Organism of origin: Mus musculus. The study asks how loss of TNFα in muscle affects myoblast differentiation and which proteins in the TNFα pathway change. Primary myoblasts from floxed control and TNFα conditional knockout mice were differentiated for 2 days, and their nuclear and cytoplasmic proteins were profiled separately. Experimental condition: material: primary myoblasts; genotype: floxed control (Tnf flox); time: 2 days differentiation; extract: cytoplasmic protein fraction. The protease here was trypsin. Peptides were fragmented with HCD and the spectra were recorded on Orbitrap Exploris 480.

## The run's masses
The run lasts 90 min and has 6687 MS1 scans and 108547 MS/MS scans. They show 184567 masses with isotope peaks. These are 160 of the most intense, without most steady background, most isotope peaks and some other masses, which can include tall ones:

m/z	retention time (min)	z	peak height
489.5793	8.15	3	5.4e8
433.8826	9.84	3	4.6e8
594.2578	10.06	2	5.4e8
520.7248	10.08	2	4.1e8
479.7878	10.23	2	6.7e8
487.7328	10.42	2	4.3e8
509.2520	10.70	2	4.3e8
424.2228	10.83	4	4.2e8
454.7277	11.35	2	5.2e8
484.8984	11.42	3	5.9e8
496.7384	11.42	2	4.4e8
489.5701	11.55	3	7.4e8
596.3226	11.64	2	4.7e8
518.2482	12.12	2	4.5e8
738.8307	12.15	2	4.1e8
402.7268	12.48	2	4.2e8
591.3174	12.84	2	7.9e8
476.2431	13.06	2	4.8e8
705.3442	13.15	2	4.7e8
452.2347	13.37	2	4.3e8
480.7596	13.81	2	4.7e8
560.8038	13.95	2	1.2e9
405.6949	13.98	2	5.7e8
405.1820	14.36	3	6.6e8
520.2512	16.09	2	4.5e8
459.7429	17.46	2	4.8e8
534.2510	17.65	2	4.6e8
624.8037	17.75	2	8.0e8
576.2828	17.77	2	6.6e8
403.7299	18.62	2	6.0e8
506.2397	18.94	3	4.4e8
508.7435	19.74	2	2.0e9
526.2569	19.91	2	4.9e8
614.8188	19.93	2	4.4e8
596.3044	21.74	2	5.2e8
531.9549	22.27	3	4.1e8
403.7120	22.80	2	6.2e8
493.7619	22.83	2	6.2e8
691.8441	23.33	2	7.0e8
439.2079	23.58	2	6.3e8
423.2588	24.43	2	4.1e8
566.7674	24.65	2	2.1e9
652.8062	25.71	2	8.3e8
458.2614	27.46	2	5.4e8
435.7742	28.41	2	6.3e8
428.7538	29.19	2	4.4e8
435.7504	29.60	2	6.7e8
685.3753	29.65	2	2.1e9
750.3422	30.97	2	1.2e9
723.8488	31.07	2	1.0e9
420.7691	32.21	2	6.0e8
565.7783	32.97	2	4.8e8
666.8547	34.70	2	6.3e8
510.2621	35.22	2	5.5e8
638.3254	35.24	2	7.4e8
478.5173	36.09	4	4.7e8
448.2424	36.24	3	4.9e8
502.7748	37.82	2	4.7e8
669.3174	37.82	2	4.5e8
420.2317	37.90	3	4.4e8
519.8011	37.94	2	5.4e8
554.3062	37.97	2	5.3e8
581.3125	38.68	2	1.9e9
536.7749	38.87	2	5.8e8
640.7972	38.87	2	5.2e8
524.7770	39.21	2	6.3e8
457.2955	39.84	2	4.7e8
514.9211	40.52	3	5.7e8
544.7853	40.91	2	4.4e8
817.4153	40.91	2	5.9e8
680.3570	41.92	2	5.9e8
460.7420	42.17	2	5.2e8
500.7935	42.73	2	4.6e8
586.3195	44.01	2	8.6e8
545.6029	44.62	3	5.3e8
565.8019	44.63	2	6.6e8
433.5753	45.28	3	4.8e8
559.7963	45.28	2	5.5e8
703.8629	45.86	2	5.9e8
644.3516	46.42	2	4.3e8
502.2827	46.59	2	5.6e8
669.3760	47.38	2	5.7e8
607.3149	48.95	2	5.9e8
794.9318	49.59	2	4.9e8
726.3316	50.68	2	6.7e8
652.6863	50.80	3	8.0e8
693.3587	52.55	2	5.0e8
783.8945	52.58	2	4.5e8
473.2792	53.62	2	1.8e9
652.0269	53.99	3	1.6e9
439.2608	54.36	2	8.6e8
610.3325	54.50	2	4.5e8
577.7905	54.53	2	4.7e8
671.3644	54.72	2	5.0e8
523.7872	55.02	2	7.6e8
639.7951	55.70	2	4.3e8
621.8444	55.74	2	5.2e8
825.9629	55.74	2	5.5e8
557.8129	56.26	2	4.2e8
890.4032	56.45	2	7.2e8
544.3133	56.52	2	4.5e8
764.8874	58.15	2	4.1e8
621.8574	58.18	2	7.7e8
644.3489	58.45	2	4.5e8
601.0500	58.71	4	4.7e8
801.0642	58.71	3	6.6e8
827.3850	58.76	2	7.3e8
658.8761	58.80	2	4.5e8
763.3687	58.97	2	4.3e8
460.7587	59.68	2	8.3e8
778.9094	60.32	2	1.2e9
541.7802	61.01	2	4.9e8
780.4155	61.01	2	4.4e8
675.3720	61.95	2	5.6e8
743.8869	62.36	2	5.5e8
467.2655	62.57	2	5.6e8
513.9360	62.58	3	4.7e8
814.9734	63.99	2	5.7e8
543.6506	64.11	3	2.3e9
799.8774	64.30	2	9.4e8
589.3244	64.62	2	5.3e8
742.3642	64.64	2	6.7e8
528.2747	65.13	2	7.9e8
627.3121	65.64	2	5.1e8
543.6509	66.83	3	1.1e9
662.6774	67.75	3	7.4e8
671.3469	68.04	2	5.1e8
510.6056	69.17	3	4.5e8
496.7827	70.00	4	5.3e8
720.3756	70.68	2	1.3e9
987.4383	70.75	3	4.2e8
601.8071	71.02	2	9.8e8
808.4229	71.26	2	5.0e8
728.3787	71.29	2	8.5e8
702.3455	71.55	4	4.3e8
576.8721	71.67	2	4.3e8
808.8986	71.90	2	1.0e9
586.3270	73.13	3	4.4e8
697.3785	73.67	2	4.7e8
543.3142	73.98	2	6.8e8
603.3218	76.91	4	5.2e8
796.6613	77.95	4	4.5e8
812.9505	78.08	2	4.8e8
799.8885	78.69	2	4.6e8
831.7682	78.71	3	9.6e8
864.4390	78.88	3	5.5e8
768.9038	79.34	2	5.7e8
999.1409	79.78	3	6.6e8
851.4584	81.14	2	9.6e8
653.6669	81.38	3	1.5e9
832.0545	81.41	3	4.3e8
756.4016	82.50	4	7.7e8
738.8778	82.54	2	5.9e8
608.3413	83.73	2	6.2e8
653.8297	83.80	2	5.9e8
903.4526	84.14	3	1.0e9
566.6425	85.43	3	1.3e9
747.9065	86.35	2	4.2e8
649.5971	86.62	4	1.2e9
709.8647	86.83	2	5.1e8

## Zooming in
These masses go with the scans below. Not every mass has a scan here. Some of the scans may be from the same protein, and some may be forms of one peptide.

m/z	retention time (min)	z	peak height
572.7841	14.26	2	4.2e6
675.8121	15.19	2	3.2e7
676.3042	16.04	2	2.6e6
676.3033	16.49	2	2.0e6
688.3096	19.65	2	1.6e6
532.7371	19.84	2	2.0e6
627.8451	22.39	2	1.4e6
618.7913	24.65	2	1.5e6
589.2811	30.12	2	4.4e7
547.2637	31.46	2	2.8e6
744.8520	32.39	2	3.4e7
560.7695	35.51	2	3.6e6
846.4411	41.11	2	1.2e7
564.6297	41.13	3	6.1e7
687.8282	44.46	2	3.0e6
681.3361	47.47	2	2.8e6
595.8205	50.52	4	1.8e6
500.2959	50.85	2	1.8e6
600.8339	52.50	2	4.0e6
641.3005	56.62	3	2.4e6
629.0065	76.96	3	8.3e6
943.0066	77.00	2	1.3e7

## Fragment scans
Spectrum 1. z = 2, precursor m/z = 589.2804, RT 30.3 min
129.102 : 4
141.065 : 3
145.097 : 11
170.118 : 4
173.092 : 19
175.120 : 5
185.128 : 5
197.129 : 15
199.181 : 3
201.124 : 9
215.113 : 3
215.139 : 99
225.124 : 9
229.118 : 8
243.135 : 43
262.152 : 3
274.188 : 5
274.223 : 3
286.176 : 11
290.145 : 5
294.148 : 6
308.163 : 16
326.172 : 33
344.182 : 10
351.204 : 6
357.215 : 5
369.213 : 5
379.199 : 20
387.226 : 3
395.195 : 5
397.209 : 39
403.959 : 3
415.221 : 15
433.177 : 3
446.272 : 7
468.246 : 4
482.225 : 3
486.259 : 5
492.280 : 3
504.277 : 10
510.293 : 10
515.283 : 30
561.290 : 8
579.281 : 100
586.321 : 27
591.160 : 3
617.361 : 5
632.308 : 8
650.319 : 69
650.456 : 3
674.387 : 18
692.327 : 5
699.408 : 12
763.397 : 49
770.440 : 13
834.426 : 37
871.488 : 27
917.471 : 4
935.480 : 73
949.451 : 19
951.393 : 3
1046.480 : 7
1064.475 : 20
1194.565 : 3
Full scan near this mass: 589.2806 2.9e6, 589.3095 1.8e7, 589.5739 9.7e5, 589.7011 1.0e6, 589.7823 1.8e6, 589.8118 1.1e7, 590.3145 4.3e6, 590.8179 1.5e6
Best hit: LDDC[Carbamidomethyl]GLTEVR
P(correct): 90%
Other contenders: -
Assigned peaks: y1 (175.120); a2 (201.124); b2 (229.118); y2 (274.188); y4-H2O (486.259); y4 (504.277); y5 (617.361); y6 (674.387); y7 (834.426); y8 (949.451); y9-H2O (1046.480); y9 (1064.475)
Probable second peptide in the scan: EITALAPSTM[Oxidation]K, 2+, precursor 589.31. Ions: b2 (243.135); y2 (294.148); b3 (344.182); y3 (395.195); b4 (415.221); y5 (579.281); y6 (650.319)

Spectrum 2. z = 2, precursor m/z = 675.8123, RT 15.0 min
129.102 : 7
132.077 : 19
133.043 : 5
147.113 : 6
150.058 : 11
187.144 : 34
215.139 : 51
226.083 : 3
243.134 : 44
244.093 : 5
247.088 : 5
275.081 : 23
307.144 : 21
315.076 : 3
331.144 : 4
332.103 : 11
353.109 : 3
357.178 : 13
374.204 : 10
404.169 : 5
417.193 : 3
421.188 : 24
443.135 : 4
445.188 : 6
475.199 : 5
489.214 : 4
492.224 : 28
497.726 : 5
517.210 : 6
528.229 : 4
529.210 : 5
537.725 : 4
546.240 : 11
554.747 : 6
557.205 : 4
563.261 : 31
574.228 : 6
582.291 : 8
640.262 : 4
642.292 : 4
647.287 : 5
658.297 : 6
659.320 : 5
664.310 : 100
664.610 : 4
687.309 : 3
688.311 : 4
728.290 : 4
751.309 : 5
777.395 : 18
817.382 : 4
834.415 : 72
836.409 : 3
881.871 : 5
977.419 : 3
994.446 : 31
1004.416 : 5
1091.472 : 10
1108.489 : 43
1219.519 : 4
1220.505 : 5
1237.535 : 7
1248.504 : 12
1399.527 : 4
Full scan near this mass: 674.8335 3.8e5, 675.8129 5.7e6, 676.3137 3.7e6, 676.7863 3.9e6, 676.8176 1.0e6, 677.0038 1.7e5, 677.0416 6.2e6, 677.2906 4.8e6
Best hit: LENC[Carbamidomethyl]GITAANC[Carbamidomethyl]K
P(correct): 99%
Other contenders: -
Assigned peaks: y1-H2O (129.102); immonium C(cam) (133.043); y1 (147.113); a2 (215.139); int. EN-H2O (226.083); b2 (243.134); int. EN (244.093); int. NC[Carbamidomethyl]-CO (247.088); int. NC[Carbamidomethyl] (275.081); y2 (307.144); int. C[Carbamidomethyl]GI (331.144); int. NC[Carbamidomethyl]G (332.103); b3 (357.178); y3 (421.188); int. NC[Carbamidomethyl]GI (445.188); y4-NH3 (475.199); y9-NH3²⁺ (489.214); y4 (492.224); y9²⁺ (497.726); b4 (517.210); y5-NH3 (546.240); y10²⁺ (554.747); b5-NH3 (557.205); y5 (563.261); b5 (574.228); y6-NH3 (647.287); a6 (659.320); y6 (664.310); b6 (687.309); y7 (777.395); y8-NH3 (817.382); y8 (834.415); y9-NH3 (977.419); y9 (994.446); y10-NH3 (1091.472); y10 (1108.489); y11-H2O (1219.519); y11-NH3 (1220.505); y11 (1237.535)

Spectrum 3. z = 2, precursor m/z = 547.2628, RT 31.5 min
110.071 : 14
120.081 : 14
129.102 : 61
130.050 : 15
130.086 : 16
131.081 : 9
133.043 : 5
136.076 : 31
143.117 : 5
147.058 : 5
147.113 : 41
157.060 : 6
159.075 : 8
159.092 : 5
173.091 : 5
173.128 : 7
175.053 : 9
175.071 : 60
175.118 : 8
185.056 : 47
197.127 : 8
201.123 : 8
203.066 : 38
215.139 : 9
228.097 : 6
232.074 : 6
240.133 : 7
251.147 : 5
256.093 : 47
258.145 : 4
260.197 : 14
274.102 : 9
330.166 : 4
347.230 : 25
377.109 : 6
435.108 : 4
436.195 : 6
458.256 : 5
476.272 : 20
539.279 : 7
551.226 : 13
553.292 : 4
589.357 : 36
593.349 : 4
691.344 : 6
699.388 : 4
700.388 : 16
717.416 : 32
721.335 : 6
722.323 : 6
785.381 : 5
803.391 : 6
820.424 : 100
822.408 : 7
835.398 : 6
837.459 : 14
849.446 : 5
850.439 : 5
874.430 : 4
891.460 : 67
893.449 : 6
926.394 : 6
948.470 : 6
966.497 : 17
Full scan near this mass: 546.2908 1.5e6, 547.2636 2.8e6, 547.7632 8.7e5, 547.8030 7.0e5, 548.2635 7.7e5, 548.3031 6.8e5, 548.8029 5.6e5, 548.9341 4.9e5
Best hit: DSACQLESLK
P(correct): 99%
Other contenders: -
Assigned peaks: y1-H2O (129.102); y1-NH3 (130.086); int. SA-CO (131.081); int. AC-CO (147.058); y1 (147.113); int. SA (159.075); int. SL-CO (173.128); int. AC (175.053); a2 (175.071); b2-H2O (185.056); int. SL (201.123); b2 (203.066); int. CQ (232.074); b3-H2O (256.093); y2 (260.197); b3 (274.102); int. LES (330.166); y3 (347.230); b4 (377.109); y4-H2O (458.256); y4 (476.272); y5 (589.357); y6-NH3 (700.388); y6 (717.416); y7-NH3 (803.391); y7 (820.424); y8-NH3 (874.430); y8 (891.460)

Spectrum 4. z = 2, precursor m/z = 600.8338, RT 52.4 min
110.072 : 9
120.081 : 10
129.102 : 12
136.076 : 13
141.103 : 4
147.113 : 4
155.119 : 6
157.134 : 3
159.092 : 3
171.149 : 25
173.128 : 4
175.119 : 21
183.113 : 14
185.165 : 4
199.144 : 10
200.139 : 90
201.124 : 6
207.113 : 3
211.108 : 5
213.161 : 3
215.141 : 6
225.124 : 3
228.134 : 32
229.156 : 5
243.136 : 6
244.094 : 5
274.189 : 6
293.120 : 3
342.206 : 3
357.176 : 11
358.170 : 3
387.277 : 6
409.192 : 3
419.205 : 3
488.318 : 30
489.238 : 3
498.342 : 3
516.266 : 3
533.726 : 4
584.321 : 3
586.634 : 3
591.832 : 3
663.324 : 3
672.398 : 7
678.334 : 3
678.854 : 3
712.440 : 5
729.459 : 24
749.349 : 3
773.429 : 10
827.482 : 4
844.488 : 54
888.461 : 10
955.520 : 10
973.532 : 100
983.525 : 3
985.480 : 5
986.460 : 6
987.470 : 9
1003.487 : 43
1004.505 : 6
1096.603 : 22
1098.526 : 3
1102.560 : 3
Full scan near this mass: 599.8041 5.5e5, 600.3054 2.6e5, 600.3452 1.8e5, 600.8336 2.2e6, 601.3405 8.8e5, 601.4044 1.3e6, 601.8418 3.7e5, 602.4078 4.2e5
Best hit: NLEDQITLVR
P(correct): 99%
Other contenders: -
Assigned peaks: y1 (175.119); int. LV-CO (185.165); a2 (200.139); b2-NH3 (211.108); int. LV (213.161); int. IT (215.141); int. LE-H2O (225.124); b2 (228.134); int. LE (243.136); int. DQ (244.094); y2 (274.189); b3 (357.176); y4 (488.318); precursor-H2O²⁺ (591.832); y6-NH3 (712.440); y6 (729.459); y7 (844.488); y8-H2O (955.520); y8 (973.532)

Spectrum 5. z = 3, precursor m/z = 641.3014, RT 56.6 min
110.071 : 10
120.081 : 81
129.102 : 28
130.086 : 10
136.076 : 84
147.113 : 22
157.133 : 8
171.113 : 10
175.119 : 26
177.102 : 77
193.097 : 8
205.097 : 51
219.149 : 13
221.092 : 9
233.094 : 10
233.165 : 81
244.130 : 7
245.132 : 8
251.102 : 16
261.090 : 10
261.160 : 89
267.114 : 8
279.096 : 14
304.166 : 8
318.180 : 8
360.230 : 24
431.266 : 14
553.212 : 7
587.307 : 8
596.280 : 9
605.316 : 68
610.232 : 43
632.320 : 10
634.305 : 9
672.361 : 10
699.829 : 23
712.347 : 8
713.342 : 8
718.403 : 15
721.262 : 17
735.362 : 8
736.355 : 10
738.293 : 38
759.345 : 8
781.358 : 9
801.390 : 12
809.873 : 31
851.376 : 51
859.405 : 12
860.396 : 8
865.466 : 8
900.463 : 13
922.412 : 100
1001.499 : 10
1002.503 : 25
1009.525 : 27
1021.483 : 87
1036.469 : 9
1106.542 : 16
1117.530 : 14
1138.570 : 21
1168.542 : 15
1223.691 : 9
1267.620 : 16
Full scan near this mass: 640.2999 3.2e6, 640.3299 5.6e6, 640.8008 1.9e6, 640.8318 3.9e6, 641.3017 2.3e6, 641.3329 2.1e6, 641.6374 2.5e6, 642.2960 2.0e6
Best hit: GFVGYMEESGFLPHSHK
P(correct): 99%
Other contenders: -
Assigned peaks: immonium H (110.071); immonium F (120.081); y1-H2O (129.102); y1-NH3 (130.086); immonium Y (136.076); y1 (147.113); a2 (177.102); b2 (205.097); b3 (304.166); int. GFL (318.180); y5-H2O (587.307); y5 (605.316); y11²⁺ (634.305); y12²⁺ (699.829); y6 (718.403); y13²⁺ (781.358); y14²⁺ (809.873); y15²⁺ (859.405); y7 (865.466); y9 (1009.525); y10 (1138.570); y11 (1267.620)
Probable second peptide in the scan: LFVALQGC[Carbamidomethyl]MDK, 2+, precursor 641.32. Ions: b2 (261.160); b3 (360.230); b4 (431.266); y4 (553.212); y5 (610.232); y6 (738.293); y7 (851.376); y8 (922.412); y9 (1021.483)

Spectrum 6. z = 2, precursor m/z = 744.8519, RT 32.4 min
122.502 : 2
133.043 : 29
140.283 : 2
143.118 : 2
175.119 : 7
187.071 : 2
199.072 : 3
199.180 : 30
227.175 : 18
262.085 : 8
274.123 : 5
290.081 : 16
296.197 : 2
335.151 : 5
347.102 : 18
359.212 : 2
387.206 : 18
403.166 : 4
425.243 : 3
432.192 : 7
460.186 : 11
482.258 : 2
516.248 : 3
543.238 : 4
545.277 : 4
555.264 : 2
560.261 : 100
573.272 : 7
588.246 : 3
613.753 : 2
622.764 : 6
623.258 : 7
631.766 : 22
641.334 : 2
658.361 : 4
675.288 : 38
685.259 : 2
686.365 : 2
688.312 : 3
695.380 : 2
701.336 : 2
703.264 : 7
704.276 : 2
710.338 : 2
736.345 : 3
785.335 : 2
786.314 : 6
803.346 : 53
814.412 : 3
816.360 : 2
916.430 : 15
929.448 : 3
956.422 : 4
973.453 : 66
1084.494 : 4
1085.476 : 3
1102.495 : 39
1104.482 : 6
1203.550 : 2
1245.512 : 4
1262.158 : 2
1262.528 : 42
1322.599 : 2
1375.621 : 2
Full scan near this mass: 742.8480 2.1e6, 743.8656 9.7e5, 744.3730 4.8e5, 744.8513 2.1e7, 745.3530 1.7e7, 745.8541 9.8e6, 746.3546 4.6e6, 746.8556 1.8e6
Best hit: LLC[Carbamidomethyl]EGLQDPQC[Carbamidomethyl]R
P(correct): 99%
Other contenders: -
Assigned peaks: immonium C(cam) (133.043); y1 (175.119); int. EG (187.071); a2 (199.180); b2 (227.175); int. C[Carbamidomethyl]E-CO (262.085); int. LC[Carbamidomethyl] (274.123); int. C[Carbamidomethyl]E (290.081); y2 (335.151); int. C[Carbamidomethyl]EG (347.102); a3 (359.212); b3 (387.206); int. LC[Carbamidomethyl]E (403.166); int. LC[Carbamidomethyl]EG (460.186); b4 (516.248); y4-NH3 (543.238); a5 (545.277); b5-H2O (555.264); y4 (560.261); b5 (573.272); y10-H2O²⁺ (622.764); y10-NH3²⁺ (623.258); y10²⁺ (631.766); y5 (675.288); y11²⁺ (688.312); precursor-NH3²⁺ (736.345); y6-H2O (785.335); y6-NH3 (786.314); y6 (803.346); b7 (814.412); y7 (916.430); b8 (929.448); y8-NH3 (956.422); y8 (973.453); y9-H2O (1084.494); y9-NH3 (1085.476); y9 (1102.495); y10 (1262.528); y11 (1375.621)

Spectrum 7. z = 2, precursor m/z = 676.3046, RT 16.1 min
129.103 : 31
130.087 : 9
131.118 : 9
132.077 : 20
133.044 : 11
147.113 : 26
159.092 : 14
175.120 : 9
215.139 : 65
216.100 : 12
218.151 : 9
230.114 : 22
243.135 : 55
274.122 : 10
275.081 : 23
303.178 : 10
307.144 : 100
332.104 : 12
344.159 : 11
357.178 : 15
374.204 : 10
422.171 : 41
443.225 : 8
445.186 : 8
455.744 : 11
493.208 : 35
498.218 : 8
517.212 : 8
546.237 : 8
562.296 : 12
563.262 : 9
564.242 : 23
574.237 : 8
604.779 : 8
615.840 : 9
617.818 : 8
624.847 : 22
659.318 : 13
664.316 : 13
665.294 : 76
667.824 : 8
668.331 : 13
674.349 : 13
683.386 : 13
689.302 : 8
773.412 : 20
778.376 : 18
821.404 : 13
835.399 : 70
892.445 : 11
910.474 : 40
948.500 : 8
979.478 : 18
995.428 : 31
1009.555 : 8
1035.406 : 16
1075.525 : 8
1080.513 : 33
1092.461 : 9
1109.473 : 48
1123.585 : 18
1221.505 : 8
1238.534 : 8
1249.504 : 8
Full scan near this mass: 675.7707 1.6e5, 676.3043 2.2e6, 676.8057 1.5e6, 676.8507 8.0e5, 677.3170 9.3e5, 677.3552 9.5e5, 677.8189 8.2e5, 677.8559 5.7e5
Against scan 2, the neutral mass is about 0.98 Da heavier. The peaks in common include scan 2's b2, b3, b4, y1 and y2. Moved by the same mass: scan 2's y3 to 422.171, y4 to 493.208, y5 to 564.242, y6 to 665.294, y7 to 778.376.
Best hit: LENC[Carbamidomethyl]GITAAN[Deamidated]C[Carbamidomethyl]K
P(correct): 99%
Other contenders: -
Assigned peaks: y1-H2O (129.103); y1-NH3 (130.087); immonium C(cam) (133.044); y1 (147.113); a2 (215.139); b2 (243.135); int. NC[Carbamidomethyl] (275.081); y2 (307.144); int. NC[Carbamidomethyl]G (332.104); b3 (357.178); y3 (422.171); int. NC[Carbamidomethyl]GI (445.186); y4 (493.208); y9²⁺ (498.218); b4 (517.212); y10-H2O²⁺ (546.237); y5 (564.242); y6 (665.294); y7 (778.376); y8 (835.399); y9 (995.428); y10 (1109.473)

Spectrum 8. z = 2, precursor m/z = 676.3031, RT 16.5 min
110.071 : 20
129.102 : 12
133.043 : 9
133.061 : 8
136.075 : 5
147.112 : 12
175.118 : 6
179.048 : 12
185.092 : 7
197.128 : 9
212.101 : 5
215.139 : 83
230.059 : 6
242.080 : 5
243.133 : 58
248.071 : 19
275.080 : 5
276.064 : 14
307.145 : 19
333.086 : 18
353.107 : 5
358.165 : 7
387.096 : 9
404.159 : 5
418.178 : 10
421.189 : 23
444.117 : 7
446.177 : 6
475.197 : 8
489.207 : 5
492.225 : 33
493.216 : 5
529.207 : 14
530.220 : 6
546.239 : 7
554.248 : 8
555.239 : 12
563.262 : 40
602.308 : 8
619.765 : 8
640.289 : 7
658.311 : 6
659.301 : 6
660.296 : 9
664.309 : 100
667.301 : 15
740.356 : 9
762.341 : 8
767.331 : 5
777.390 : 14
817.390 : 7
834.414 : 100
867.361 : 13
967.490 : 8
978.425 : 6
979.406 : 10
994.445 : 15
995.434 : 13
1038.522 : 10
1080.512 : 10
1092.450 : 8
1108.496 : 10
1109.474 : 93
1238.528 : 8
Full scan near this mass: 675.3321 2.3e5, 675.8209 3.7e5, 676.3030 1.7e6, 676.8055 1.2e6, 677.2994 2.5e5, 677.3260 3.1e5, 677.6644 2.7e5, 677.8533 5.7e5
The same precursor as scan 7 and at about the same time. A modification may sit on another residue here, which would move the fragments between the two sites. The peaks in common include that scan's b2, y1, y2 and y10.
Best hit: LEN[Deamidated]C[Carbamidomethyl]GITAANC[Carbamidomethyl]K
P(correct): 99%
Other contenders: -
Assigned peaks: y1-H2O (129.102); immonium C(cam) (133.043); y1 (147.112); a2 (215.139); b2 (243.133); int. N[Deamidated]C[Carbamidomethyl]-CO (248.071); int. NC[Carbamidomethyl] (275.080); int. N[Deamidated]C[Carbamidomethyl] (276.064); y2 (307.145); int. N[Deamidated]C[Carbamidomethyl]G (333.086); b3 (358.165); y3-NH3 (404.159); y3 (421.189); y4-NH3 (475.197); y9-NH3²⁺ (489.207); y4 (492.225); y5-NH3 (546.239); y10²⁺ (555.239); y5 (563.262); y11²⁺ (619.765); y6 (664.309); precursor-H2O²⁺ (667.301); y7 (777.390); y8-NH3 (817.390); y8 (834.414); y9 (994.445); y10-NH3 (1092.450); y10 (1109.474); y11 (1238.528)

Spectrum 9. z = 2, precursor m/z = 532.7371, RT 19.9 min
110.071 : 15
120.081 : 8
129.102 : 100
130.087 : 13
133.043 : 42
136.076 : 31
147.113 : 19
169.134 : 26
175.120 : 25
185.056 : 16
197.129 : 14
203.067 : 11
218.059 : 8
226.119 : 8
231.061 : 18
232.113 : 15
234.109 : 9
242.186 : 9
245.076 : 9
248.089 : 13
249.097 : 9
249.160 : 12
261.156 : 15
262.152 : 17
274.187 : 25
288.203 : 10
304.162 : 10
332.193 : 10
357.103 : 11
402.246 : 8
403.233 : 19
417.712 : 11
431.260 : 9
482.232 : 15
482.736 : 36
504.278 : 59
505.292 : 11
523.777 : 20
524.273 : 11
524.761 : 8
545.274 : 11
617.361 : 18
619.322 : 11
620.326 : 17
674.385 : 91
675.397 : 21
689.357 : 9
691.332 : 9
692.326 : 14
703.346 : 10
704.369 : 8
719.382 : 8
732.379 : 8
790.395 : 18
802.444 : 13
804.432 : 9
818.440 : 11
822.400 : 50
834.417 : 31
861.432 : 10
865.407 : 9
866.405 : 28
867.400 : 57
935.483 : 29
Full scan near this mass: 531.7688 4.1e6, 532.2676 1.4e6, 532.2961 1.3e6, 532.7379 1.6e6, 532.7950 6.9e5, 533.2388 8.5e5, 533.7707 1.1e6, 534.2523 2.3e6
Against scan 1, this peptide measures about 113.09 Da lighter. The peaks in common include scan 1's y1, y2, y4, y5, y6 and y7.
Best hit: DDC[Carbamidomethyl]GLTEVR
P(correct): 99%
Other contenders: -
Assigned peaks: immonium C(cam) (133.043); y1 (175.120); a2 (203.067); b2 (231.061); y2 (274.187); y3 (403.233); y7²⁺ (417.712); y4 (504.278); y5 (617.361); y6 (674.385); y7 (834.417)

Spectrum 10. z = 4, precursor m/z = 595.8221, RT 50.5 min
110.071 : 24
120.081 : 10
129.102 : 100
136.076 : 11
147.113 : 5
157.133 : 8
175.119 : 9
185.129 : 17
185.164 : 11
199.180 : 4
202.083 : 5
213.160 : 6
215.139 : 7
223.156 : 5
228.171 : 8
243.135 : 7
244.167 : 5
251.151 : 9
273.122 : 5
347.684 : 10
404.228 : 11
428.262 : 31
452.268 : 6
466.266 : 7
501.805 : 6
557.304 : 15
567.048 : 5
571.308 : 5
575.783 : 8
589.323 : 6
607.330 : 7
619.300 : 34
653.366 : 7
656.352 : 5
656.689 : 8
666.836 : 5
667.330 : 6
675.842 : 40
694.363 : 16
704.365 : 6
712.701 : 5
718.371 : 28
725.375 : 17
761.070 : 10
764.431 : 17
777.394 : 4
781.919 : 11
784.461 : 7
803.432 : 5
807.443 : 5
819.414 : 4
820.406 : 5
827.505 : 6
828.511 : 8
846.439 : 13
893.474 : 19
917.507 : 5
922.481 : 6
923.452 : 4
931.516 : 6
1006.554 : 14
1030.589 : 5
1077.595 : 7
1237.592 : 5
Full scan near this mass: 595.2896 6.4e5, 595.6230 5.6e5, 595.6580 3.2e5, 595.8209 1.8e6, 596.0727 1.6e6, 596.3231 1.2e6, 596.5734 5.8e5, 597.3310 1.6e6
Best hit: VKADFKELVLSNNDLHEPGVR
P(correct): 99%
Other contenders: -
Assigned peaks: immonium H (110.071); immonium F (120.081); y1 (175.119); int. LV-CO (185.164); int. SN (202.083); int. LV (213.160); int. EL-CO (215.139); int. LH-CO (223.156); b2 (228.171); int. EL (243.135); int. LH (251.151); y6²⁺ (347.684); y7²⁺ (404.228); y4 (428.262); b8²⁺ (466.266); y5 (557.304); y10²⁺ (575.783); y16³⁺ (607.330); y11²⁺ (619.300); y17³⁺ (656.352); y17³⁺ 13C (656.689); y12-H2O²⁺ (666.836); y12-NH3²⁺ (667.330); y12²⁺ (675.842); y6 (694.363); y19³⁺ (718.371); y13²⁺ (725.375); y20³⁺ (761.070); y14²⁺ (781.919); y7 (807.443); y15²⁺ (846.439); y8 (922.481); b9 (1030.589); y11 (1237.592)
Probable second peptide in the scan: IALEGANVIYK, 2+, precursor 595.84. Ions: y1 (147.113); b2 (185.129); y7 (764.431); y8 (893.474); y9 (1006.554); y10 (1077.595)

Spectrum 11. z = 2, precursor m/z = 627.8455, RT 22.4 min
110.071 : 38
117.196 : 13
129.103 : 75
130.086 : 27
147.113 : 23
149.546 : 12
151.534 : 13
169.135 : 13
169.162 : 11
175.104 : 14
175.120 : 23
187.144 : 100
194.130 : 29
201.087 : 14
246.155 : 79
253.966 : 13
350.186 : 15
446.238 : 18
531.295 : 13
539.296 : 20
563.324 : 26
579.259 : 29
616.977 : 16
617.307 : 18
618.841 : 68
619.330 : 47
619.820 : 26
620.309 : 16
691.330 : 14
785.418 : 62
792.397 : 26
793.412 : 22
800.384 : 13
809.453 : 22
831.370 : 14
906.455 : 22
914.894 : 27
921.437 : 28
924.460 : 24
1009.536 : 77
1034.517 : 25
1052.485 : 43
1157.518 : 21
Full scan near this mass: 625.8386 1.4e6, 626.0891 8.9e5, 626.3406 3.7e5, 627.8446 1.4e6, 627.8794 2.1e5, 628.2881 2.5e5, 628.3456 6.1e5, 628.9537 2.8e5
Best hit: EALRPLEAEAR
P(correct): 99%
Other contenders: -
Assigned peaks: y1 (175.120); b2 (201.087); y2 (246.155); y4 (446.238); y10²⁺ (563.324); precursor-H2O²⁺ (618.841); precursor-NH3²⁺ (619.330); y7 (785.418); b7 (809.453); b9 (1009.536)
Probable second peptide in the scan: TTMETAC[Carbamidomethyl]ALEK, 2+, precursor 627.79. Ions: y1 (147.113); y5 (620.309); y7 (792.397); y8 (921.437); y9 (1052.485)

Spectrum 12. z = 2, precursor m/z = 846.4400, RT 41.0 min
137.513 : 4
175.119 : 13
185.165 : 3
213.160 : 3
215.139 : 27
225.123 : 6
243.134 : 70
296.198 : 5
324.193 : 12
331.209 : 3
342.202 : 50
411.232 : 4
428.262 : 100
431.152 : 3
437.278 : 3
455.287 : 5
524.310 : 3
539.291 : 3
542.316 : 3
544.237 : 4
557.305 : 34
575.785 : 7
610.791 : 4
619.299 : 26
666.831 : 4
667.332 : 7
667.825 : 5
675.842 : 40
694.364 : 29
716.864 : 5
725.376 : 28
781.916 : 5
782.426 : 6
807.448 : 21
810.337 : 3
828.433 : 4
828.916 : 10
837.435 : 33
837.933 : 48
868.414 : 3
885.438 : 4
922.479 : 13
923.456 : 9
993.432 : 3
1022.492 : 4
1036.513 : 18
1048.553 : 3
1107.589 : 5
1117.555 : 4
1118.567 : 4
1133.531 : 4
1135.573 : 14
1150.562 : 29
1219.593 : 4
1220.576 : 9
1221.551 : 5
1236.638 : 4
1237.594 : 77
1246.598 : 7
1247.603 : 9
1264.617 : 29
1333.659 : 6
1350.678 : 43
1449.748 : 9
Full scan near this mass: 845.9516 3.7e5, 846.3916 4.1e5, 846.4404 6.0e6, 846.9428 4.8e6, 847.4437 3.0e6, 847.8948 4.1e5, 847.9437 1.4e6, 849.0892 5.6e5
Against scan 10, this peptide measures about 688.39 Da lighter. Recurring here: scan 10's y7, y8, y10²⁺, y11, y11²⁺, y12²⁺, y13²⁺ and y14²⁺. Moved by the same mass: scan 10's b9 to 342.202 (b3 here).
Best hit: ELVLSNNDLHEPGVR
P(correct): 99%
Other contenders: -
Assigned peaks: y1 (175.119); int. LV-CO (185.165); int. LV (213.160); a2 (215.139); b2-H2O (225.123); b2 (243.134); b3-H2O (324.193); y3 (331.209); b3 (342.202); y4-NH3 (411.232); y4 (428.262); int. SNND (431.152); b4-H2O (437.278); b4 (455.287); b5-H2O (524.310); y5-H2O (539.291); b5 (542.316); y5 (557.305); y10²⁺ (575.785); y11-NH3²⁺ (610.791); y11²⁺ (619.299); y12-H2O²⁺ (666.831); y12-NH3²⁺ (667.332); y12²⁺ (675.842); y6 (694.364); y13-NH3²⁺ (716.864); y13²⁺ (725.376); y14²⁺ (781.916); y7 (807.448); precursor-H2O²⁺ (837.435); precursor-NH3²⁺ (837.933); b8 (885.438); y8 (922.479); y9 (1036.513); b10-H2O (1117.555); b10-H2O 13C (1118.567); y10-NH3 (1133.531); b10 (1135.573); y10 (1150.562); y11-H2O (1219.593); y11-NH3 (1220.576); y11 (1237.594); b11-H2O (1246.598); b11-H2O 13C (1247.603); b11 (1264.617); y12-NH3 (1333.659); y12 (1350.678); y13 (1449.748)

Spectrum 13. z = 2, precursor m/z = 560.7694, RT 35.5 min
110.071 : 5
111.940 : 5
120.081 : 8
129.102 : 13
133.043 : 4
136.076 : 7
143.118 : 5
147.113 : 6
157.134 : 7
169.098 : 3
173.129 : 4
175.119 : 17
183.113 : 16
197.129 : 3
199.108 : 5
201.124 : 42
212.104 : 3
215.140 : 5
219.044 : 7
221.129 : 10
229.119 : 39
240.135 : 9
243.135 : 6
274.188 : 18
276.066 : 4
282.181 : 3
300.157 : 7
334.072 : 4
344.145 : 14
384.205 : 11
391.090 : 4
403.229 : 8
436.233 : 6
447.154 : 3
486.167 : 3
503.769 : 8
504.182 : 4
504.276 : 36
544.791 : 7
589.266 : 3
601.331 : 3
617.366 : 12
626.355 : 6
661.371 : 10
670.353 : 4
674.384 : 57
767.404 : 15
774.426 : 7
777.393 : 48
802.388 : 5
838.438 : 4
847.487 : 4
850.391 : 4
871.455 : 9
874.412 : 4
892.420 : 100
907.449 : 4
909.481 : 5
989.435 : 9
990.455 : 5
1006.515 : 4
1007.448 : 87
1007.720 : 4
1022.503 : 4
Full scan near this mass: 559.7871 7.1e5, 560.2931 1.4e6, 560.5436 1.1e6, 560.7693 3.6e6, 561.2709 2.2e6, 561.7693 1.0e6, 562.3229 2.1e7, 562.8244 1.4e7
Against scan 1, this peptide measures about 57.02 Da lighter. Recurring here: scan 1's b2, y1, y2, y4, y5 and y6. Moved by the same mass: that scan's y7 to 777.393, y8 to 892.420, y9 to 1007.448.
Best hit: LDDCGLTEVR
P(correct): 99%
Other contenders: -
Assigned peaks: y1 (175.119); int. LT-H2O (197.129); a2 (201.124); int. LT (215.140); int. DC (219.044); b2 (229.119); y2 (274.188); int. DCG (276.066); int. DDC (334.072); b3 (344.145); int. DDCG (391.090); y3 (403.229); b4 (447.154); b5-H2O (486.167); b5 (504.182); y4 (504.276); y5 (617.366); y6 (674.384); y7 (777.393); y8-H2O (874.412); y8 (892.420); y9-H2O (989.435); y9 (1007.448)

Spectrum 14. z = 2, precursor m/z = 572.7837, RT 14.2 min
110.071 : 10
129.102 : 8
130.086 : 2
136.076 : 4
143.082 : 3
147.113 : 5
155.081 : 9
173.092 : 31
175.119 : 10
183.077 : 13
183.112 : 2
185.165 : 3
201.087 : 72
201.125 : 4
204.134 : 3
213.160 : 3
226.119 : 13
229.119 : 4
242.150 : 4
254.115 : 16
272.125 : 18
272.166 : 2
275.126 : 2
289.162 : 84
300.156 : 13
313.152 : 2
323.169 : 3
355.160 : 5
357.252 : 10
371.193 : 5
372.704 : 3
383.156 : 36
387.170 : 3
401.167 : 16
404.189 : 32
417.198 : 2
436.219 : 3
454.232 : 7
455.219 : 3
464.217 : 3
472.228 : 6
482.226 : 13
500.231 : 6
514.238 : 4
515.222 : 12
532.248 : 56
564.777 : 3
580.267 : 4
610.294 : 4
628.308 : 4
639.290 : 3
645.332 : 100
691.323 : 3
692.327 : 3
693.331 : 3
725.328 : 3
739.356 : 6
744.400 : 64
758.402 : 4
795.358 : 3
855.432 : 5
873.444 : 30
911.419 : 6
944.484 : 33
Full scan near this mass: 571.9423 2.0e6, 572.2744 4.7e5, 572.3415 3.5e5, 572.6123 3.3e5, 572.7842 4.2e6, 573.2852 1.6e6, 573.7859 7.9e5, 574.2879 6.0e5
Best hit: EAAEVLQN[Deamidated]NR
P(correct): 99%
Other contenders: -
Assigned peaks: int. AA (143.082); a2 (173.092); y1 (175.119); b2-H2O (183.077); int. VL-CO (185.165); b2 (201.087); int. EV-CO (201.125); int. VL (213.160); int. EV (229.119); int. LQ (242.150); b3-H2O (254.115); b3 (272.125); y2 (289.162); int. AEV (300.156); y5²⁺ (323.169); int. AAEV (371.193); y6²⁺ (372.704); b4-H2O (383.156); b4 (401.167); y3 (404.189); b5-H2O (482.226); b5 (500.231); y4-H2O (514.238); y4-NH3 (515.222); y4 (532.248); y5-NH3 (628.308); y5 (645.332); y6 (744.400); y7-H2O (855.432); y7 (873.444); y8 (944.484)

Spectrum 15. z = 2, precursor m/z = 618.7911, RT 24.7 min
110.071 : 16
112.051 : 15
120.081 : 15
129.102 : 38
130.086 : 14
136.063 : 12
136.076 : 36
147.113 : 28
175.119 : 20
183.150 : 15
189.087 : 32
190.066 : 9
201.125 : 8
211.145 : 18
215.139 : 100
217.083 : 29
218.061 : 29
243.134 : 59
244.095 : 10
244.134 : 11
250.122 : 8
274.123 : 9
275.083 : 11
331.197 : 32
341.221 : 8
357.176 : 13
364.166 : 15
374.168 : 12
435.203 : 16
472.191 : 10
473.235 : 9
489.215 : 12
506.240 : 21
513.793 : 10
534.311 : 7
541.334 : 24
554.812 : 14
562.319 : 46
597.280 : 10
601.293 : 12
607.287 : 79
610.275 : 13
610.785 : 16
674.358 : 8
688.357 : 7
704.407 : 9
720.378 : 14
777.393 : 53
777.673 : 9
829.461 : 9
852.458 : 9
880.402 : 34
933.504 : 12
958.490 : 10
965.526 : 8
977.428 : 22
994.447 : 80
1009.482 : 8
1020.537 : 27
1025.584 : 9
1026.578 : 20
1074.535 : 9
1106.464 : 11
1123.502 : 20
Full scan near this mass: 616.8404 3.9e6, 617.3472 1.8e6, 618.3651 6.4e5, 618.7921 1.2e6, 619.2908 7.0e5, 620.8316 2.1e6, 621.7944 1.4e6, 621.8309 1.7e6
Relative to scan 2, this peptide measures about 114.04 Da lighter. Recurring here: that scan's b2, b3 and y1. Shifted by that mass: scan 2's y8 to 720.378 (y7 here), y9 to 880.402, y10 to 994.447.
Best hit: LENCGITAANCK
P(correct): 99%
Other contenders: -
Assigned peaks: y1-H2O (129.102); y1-NH3 (130.086); y1 (147.113); int. NC-CO (190.066); a2 (215.139); int. NC (218.061); b2 (243.134); int. EN (244.095); y2 (250.122); int. CGI (274.123); int. NCG (275.083); b3 (357.176); y3 (364.166); y4 (435.203); y5-NH3 (489.215); y5 (506.240); y6 (607.287); precursor-NH3²⁺ (610.275); y7 (720.378); y8 (777.393); y9 (880.402); y10-NH3 (977.428); y10 (994.447); y11-NH3 (1106.464)

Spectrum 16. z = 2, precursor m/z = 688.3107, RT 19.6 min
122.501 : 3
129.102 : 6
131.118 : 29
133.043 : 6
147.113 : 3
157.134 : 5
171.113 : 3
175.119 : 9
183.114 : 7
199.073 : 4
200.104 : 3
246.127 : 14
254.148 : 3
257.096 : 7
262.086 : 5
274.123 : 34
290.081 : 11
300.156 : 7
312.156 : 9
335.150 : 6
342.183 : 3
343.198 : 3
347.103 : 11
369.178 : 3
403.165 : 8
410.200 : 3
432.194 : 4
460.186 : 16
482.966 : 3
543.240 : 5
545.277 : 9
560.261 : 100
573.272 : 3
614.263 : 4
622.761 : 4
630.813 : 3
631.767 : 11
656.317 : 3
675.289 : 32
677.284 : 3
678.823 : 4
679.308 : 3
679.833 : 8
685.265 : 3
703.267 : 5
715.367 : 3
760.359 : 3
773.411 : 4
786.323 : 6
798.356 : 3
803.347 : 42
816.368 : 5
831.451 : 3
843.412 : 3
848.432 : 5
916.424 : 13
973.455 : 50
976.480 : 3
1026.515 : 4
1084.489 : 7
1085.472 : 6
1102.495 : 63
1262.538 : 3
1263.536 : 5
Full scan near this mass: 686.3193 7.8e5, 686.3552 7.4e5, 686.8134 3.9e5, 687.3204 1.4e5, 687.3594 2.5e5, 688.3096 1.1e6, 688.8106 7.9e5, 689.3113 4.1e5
Compared with scan 6, this peptide measures about 113.08 Da lighter. Shared peaks include that scan's y4, y5, y6, y7, y8, y9, y10 and y10²⁺. Moved by the same mass: that scan's b3 to 274.123 (b2 here), b4 to 403.165 (b3 here), b5 to 460.186 (b4 here).
Best hit: LC[Carbamidomethyl]EGLQDPQC[Carbamidomethyl]R
P(correct): 99%
Other contenders: -
Assigned peaks: immonium C(cam) (133.043); int. GL (171.113); y1 (175.119); a2 (246.127); int. C[Carbamidomethyl]E-CO (262.086); b2 (274.123); int. C[Carbamidomethyl]E (290.081); int. EGL (300.156); y2 (335.150); int. C[Carbamidomethyl]EG (347.103); b3 (403.165); a4 (432.194); b4 (460.186); y4-NH3 (543.240); a5 (545.277); y4 (560.261); b5 (573.272); y10-H2O²⁺ (622.761); y10²⁺ (631.767); y5 (675.289); precursor-H2O²⁺ (679.308); y6-NH3 (786.323); y6 (803.347); y7 (916.424); y8 (973.455); y9-H2O (1084.489); y9-NH3 (1085.472); y9 (1102.495); y10 (1262.538); y10 13C (1263.536)

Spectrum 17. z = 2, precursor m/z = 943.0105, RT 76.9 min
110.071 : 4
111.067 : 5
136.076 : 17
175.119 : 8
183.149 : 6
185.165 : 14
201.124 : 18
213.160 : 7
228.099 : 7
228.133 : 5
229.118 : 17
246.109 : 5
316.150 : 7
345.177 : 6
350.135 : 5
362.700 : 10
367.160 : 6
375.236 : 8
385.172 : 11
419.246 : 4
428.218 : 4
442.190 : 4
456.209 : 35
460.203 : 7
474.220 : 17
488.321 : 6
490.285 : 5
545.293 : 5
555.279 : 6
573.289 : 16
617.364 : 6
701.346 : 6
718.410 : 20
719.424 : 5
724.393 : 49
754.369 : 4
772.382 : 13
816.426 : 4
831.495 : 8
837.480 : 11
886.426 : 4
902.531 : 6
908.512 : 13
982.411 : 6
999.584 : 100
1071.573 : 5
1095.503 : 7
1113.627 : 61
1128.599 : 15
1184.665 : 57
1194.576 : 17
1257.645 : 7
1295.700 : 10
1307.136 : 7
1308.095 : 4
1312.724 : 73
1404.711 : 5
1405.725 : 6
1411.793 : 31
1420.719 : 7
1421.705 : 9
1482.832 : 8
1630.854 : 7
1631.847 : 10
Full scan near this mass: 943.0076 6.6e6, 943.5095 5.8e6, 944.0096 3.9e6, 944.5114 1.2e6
Best hit: DISSAVQANPALTELSLR
P(correct): 99%
Other contenders: -
Assigned peaks: y1 (175.119); a2 (201.124); int. SSA-H2O (228.099); int. VQ (228.133); b2 (229.118); int. SSA (246.109); b3 (316.150); int. SSAV (345.177); y3 (375.236); b4-H2O (385.172); b5-H2O (456.209); b5 (474.220); y4 (488.321); a6 (545.293); b6-H2O (555.279); b6 (573.289); y5 (617.364); b7 (701.346); y6 (718.410); b8-H2O (754.369); b8 (772.382); y7 (831.495); b9 (886.426); y8 (902.531); y9 (999.584); y10 (1113.627); y11 (1184.665); y12-NH3 (1295.700); y12 (1312.724); y13 (1411.793); y14 (1482.832)

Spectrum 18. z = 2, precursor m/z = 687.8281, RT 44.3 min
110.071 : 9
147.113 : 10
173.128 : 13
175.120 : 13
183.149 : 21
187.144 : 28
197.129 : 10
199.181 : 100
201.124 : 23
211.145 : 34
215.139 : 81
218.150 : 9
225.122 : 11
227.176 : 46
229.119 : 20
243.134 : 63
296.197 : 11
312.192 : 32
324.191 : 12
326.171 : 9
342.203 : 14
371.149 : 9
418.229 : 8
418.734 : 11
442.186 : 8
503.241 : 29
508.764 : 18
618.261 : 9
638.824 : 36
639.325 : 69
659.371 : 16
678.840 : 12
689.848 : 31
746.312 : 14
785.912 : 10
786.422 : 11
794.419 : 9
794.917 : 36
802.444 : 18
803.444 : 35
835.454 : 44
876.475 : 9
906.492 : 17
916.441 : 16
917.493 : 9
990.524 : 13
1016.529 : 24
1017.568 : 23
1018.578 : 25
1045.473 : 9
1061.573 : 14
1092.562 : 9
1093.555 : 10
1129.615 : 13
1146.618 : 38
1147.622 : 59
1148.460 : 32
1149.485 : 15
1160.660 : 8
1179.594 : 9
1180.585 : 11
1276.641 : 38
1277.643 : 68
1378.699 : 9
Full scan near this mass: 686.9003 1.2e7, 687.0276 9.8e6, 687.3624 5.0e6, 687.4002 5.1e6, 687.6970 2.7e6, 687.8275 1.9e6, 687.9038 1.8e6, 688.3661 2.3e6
Compared with scan 6, the neutral mass is about 114.05 Da lighter. The peaks in common include scan 6's b2 and y1. Shifted by that mass: scan 6's y10 to 1148.460.
Best hit: LLCEGLQDPQCR
P(correct): 85%
Other contenders: -
Assigned peaks: y1 (175.120); a2 (199.181); b2 (227.176); y4 (503.241); y5 (618.261); y6 (746.312); y8 (916.441); y9 (1045.473); y10 (1148.460)

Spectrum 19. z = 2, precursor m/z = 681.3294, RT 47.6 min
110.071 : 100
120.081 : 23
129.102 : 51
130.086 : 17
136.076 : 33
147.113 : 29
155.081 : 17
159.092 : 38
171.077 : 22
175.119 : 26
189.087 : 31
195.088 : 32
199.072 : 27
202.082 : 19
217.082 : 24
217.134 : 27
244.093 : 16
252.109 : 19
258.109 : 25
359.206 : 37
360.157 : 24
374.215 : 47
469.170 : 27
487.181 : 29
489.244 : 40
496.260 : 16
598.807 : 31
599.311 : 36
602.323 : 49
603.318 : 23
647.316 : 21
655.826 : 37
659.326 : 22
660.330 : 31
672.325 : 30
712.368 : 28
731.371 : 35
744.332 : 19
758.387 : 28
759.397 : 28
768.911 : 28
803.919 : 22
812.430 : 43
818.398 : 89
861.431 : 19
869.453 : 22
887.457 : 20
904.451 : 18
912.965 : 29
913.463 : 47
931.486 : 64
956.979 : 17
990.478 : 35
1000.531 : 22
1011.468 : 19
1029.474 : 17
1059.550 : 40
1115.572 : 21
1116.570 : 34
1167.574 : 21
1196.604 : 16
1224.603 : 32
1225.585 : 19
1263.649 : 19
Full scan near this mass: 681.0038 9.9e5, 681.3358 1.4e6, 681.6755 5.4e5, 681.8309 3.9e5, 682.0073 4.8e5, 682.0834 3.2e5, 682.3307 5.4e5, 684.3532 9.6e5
Best hit: HGSIEADFTAWK
P(correct): 90%
Other contenders: -
Assigned peaks: immonium H (110.071); immonium F (120.081); y1-H2O (129.102); y1-NH3 (130.086); y1 (147.113); immonium W (159.092); b2 (195.088); precursor-H2O²⁺ (672.325); b10-H2O (1011.468); b10 (1029.474); y10 (1167.574); y11 (1224.603)

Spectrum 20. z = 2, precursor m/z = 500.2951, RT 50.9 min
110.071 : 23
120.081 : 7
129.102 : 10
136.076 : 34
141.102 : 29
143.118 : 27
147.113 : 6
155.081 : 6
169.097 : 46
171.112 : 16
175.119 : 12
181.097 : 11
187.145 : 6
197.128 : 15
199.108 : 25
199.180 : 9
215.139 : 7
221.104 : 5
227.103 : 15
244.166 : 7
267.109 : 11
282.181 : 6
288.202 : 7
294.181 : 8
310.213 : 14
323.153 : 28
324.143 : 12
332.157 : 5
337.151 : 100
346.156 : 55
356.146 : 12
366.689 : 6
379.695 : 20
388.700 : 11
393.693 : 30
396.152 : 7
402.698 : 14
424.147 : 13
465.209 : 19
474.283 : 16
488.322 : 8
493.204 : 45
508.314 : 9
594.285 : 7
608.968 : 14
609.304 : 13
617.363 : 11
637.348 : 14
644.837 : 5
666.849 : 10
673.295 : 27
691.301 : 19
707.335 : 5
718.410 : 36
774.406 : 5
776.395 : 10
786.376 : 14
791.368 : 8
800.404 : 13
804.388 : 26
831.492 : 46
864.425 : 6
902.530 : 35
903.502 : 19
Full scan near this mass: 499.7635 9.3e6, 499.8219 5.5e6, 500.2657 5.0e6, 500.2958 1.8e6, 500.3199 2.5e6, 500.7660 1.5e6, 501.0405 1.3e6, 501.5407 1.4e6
Relative to scan 17, the neutral mass is about 885.43 Da lighter. Recurring here: scan 17's y1, y4, y5, y6, y7 and y8.
Best hit: PALTELSLR
P(correct): 99%
Other contenders: -
Assigned peaks: a2 (141.102); b2 (169.097); y1 (175.119); b3 (282.181); y2 (288.202); y4 (488.322); y5 (617.363); y6 (718.410); y7 (831.492); y8 (902.530)

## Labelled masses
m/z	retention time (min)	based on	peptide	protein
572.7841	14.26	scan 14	EAAEVLQN[Deamidated]NR	Ube2m
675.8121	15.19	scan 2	LENC[Carbamidomethyl]GITAANC[Carbamidomethyl]K	Rnh1
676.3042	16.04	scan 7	LENC[Carbamidomethyl]GITAAN[Deamidated]C[Carbamidomethyl]K	Rnh1
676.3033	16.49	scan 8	LEN[Deamidated]C[Carbamidomethyl]GITAANC[Carbamidomethyl]K	Rnh1
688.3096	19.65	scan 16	LC[Carbamidomethyl]EGLQDPQC[Carbamidomethyl]R	Rnh1
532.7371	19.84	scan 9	DDC[Carbamidomethyl]GLTEVR	Rnh1
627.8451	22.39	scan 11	EALRPLEAEAR	Sync
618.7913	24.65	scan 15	LENCGITAANCK	Rnh1
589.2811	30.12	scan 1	LDDC[Carbamidomethyl]GLTEVR	Rnh1
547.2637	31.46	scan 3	DSACQLESLK	Rnh1
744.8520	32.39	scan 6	LLC[Carbamidomethyl]EGLQDPQC[Carbamidomethyl]R	Rnh1
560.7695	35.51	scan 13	LDDCGLTEVR	Rnh1
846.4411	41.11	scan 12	ELVLSNNDLHEPGVR	Rnh1
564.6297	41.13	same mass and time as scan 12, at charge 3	ELVLSNNDLHEPGVR	Rnh1
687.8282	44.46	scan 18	LLCEGLQDPQCR	Rnh1
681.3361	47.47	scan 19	HGSIEADFTAWK	Tyw1
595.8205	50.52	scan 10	VKADFKELVLSNNDLHEPGVR	Rnh1
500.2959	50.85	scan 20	PALTELSLR	Rnh1
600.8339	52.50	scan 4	NLEDQITLVR	Sync
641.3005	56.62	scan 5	GFVGYMEESGFLPHSHK	Tm9sf1
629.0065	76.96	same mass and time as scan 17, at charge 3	DISSAVQANPALTELSLR	Rnh1
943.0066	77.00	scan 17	DISSAVQANPALTELSLR	Rnh1

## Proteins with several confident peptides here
- Scans 1, 2, 3, 6, 7, 8, 9, 10, 12, 13, 15, 16, 17, 18 and 20: 10 peptides of Ribonuclease inhibitor (Rnh1, Q91VI7). These scans cover residues 30-39, 42-59, 127-138, 163-183 and 191-212 of its 456 residues.
- Scans 4 and 11: 2 peptides of Syncoilin (Sync, Q9EPM5). These scans cover residues 362-372 and 380-389 of its 470 residues.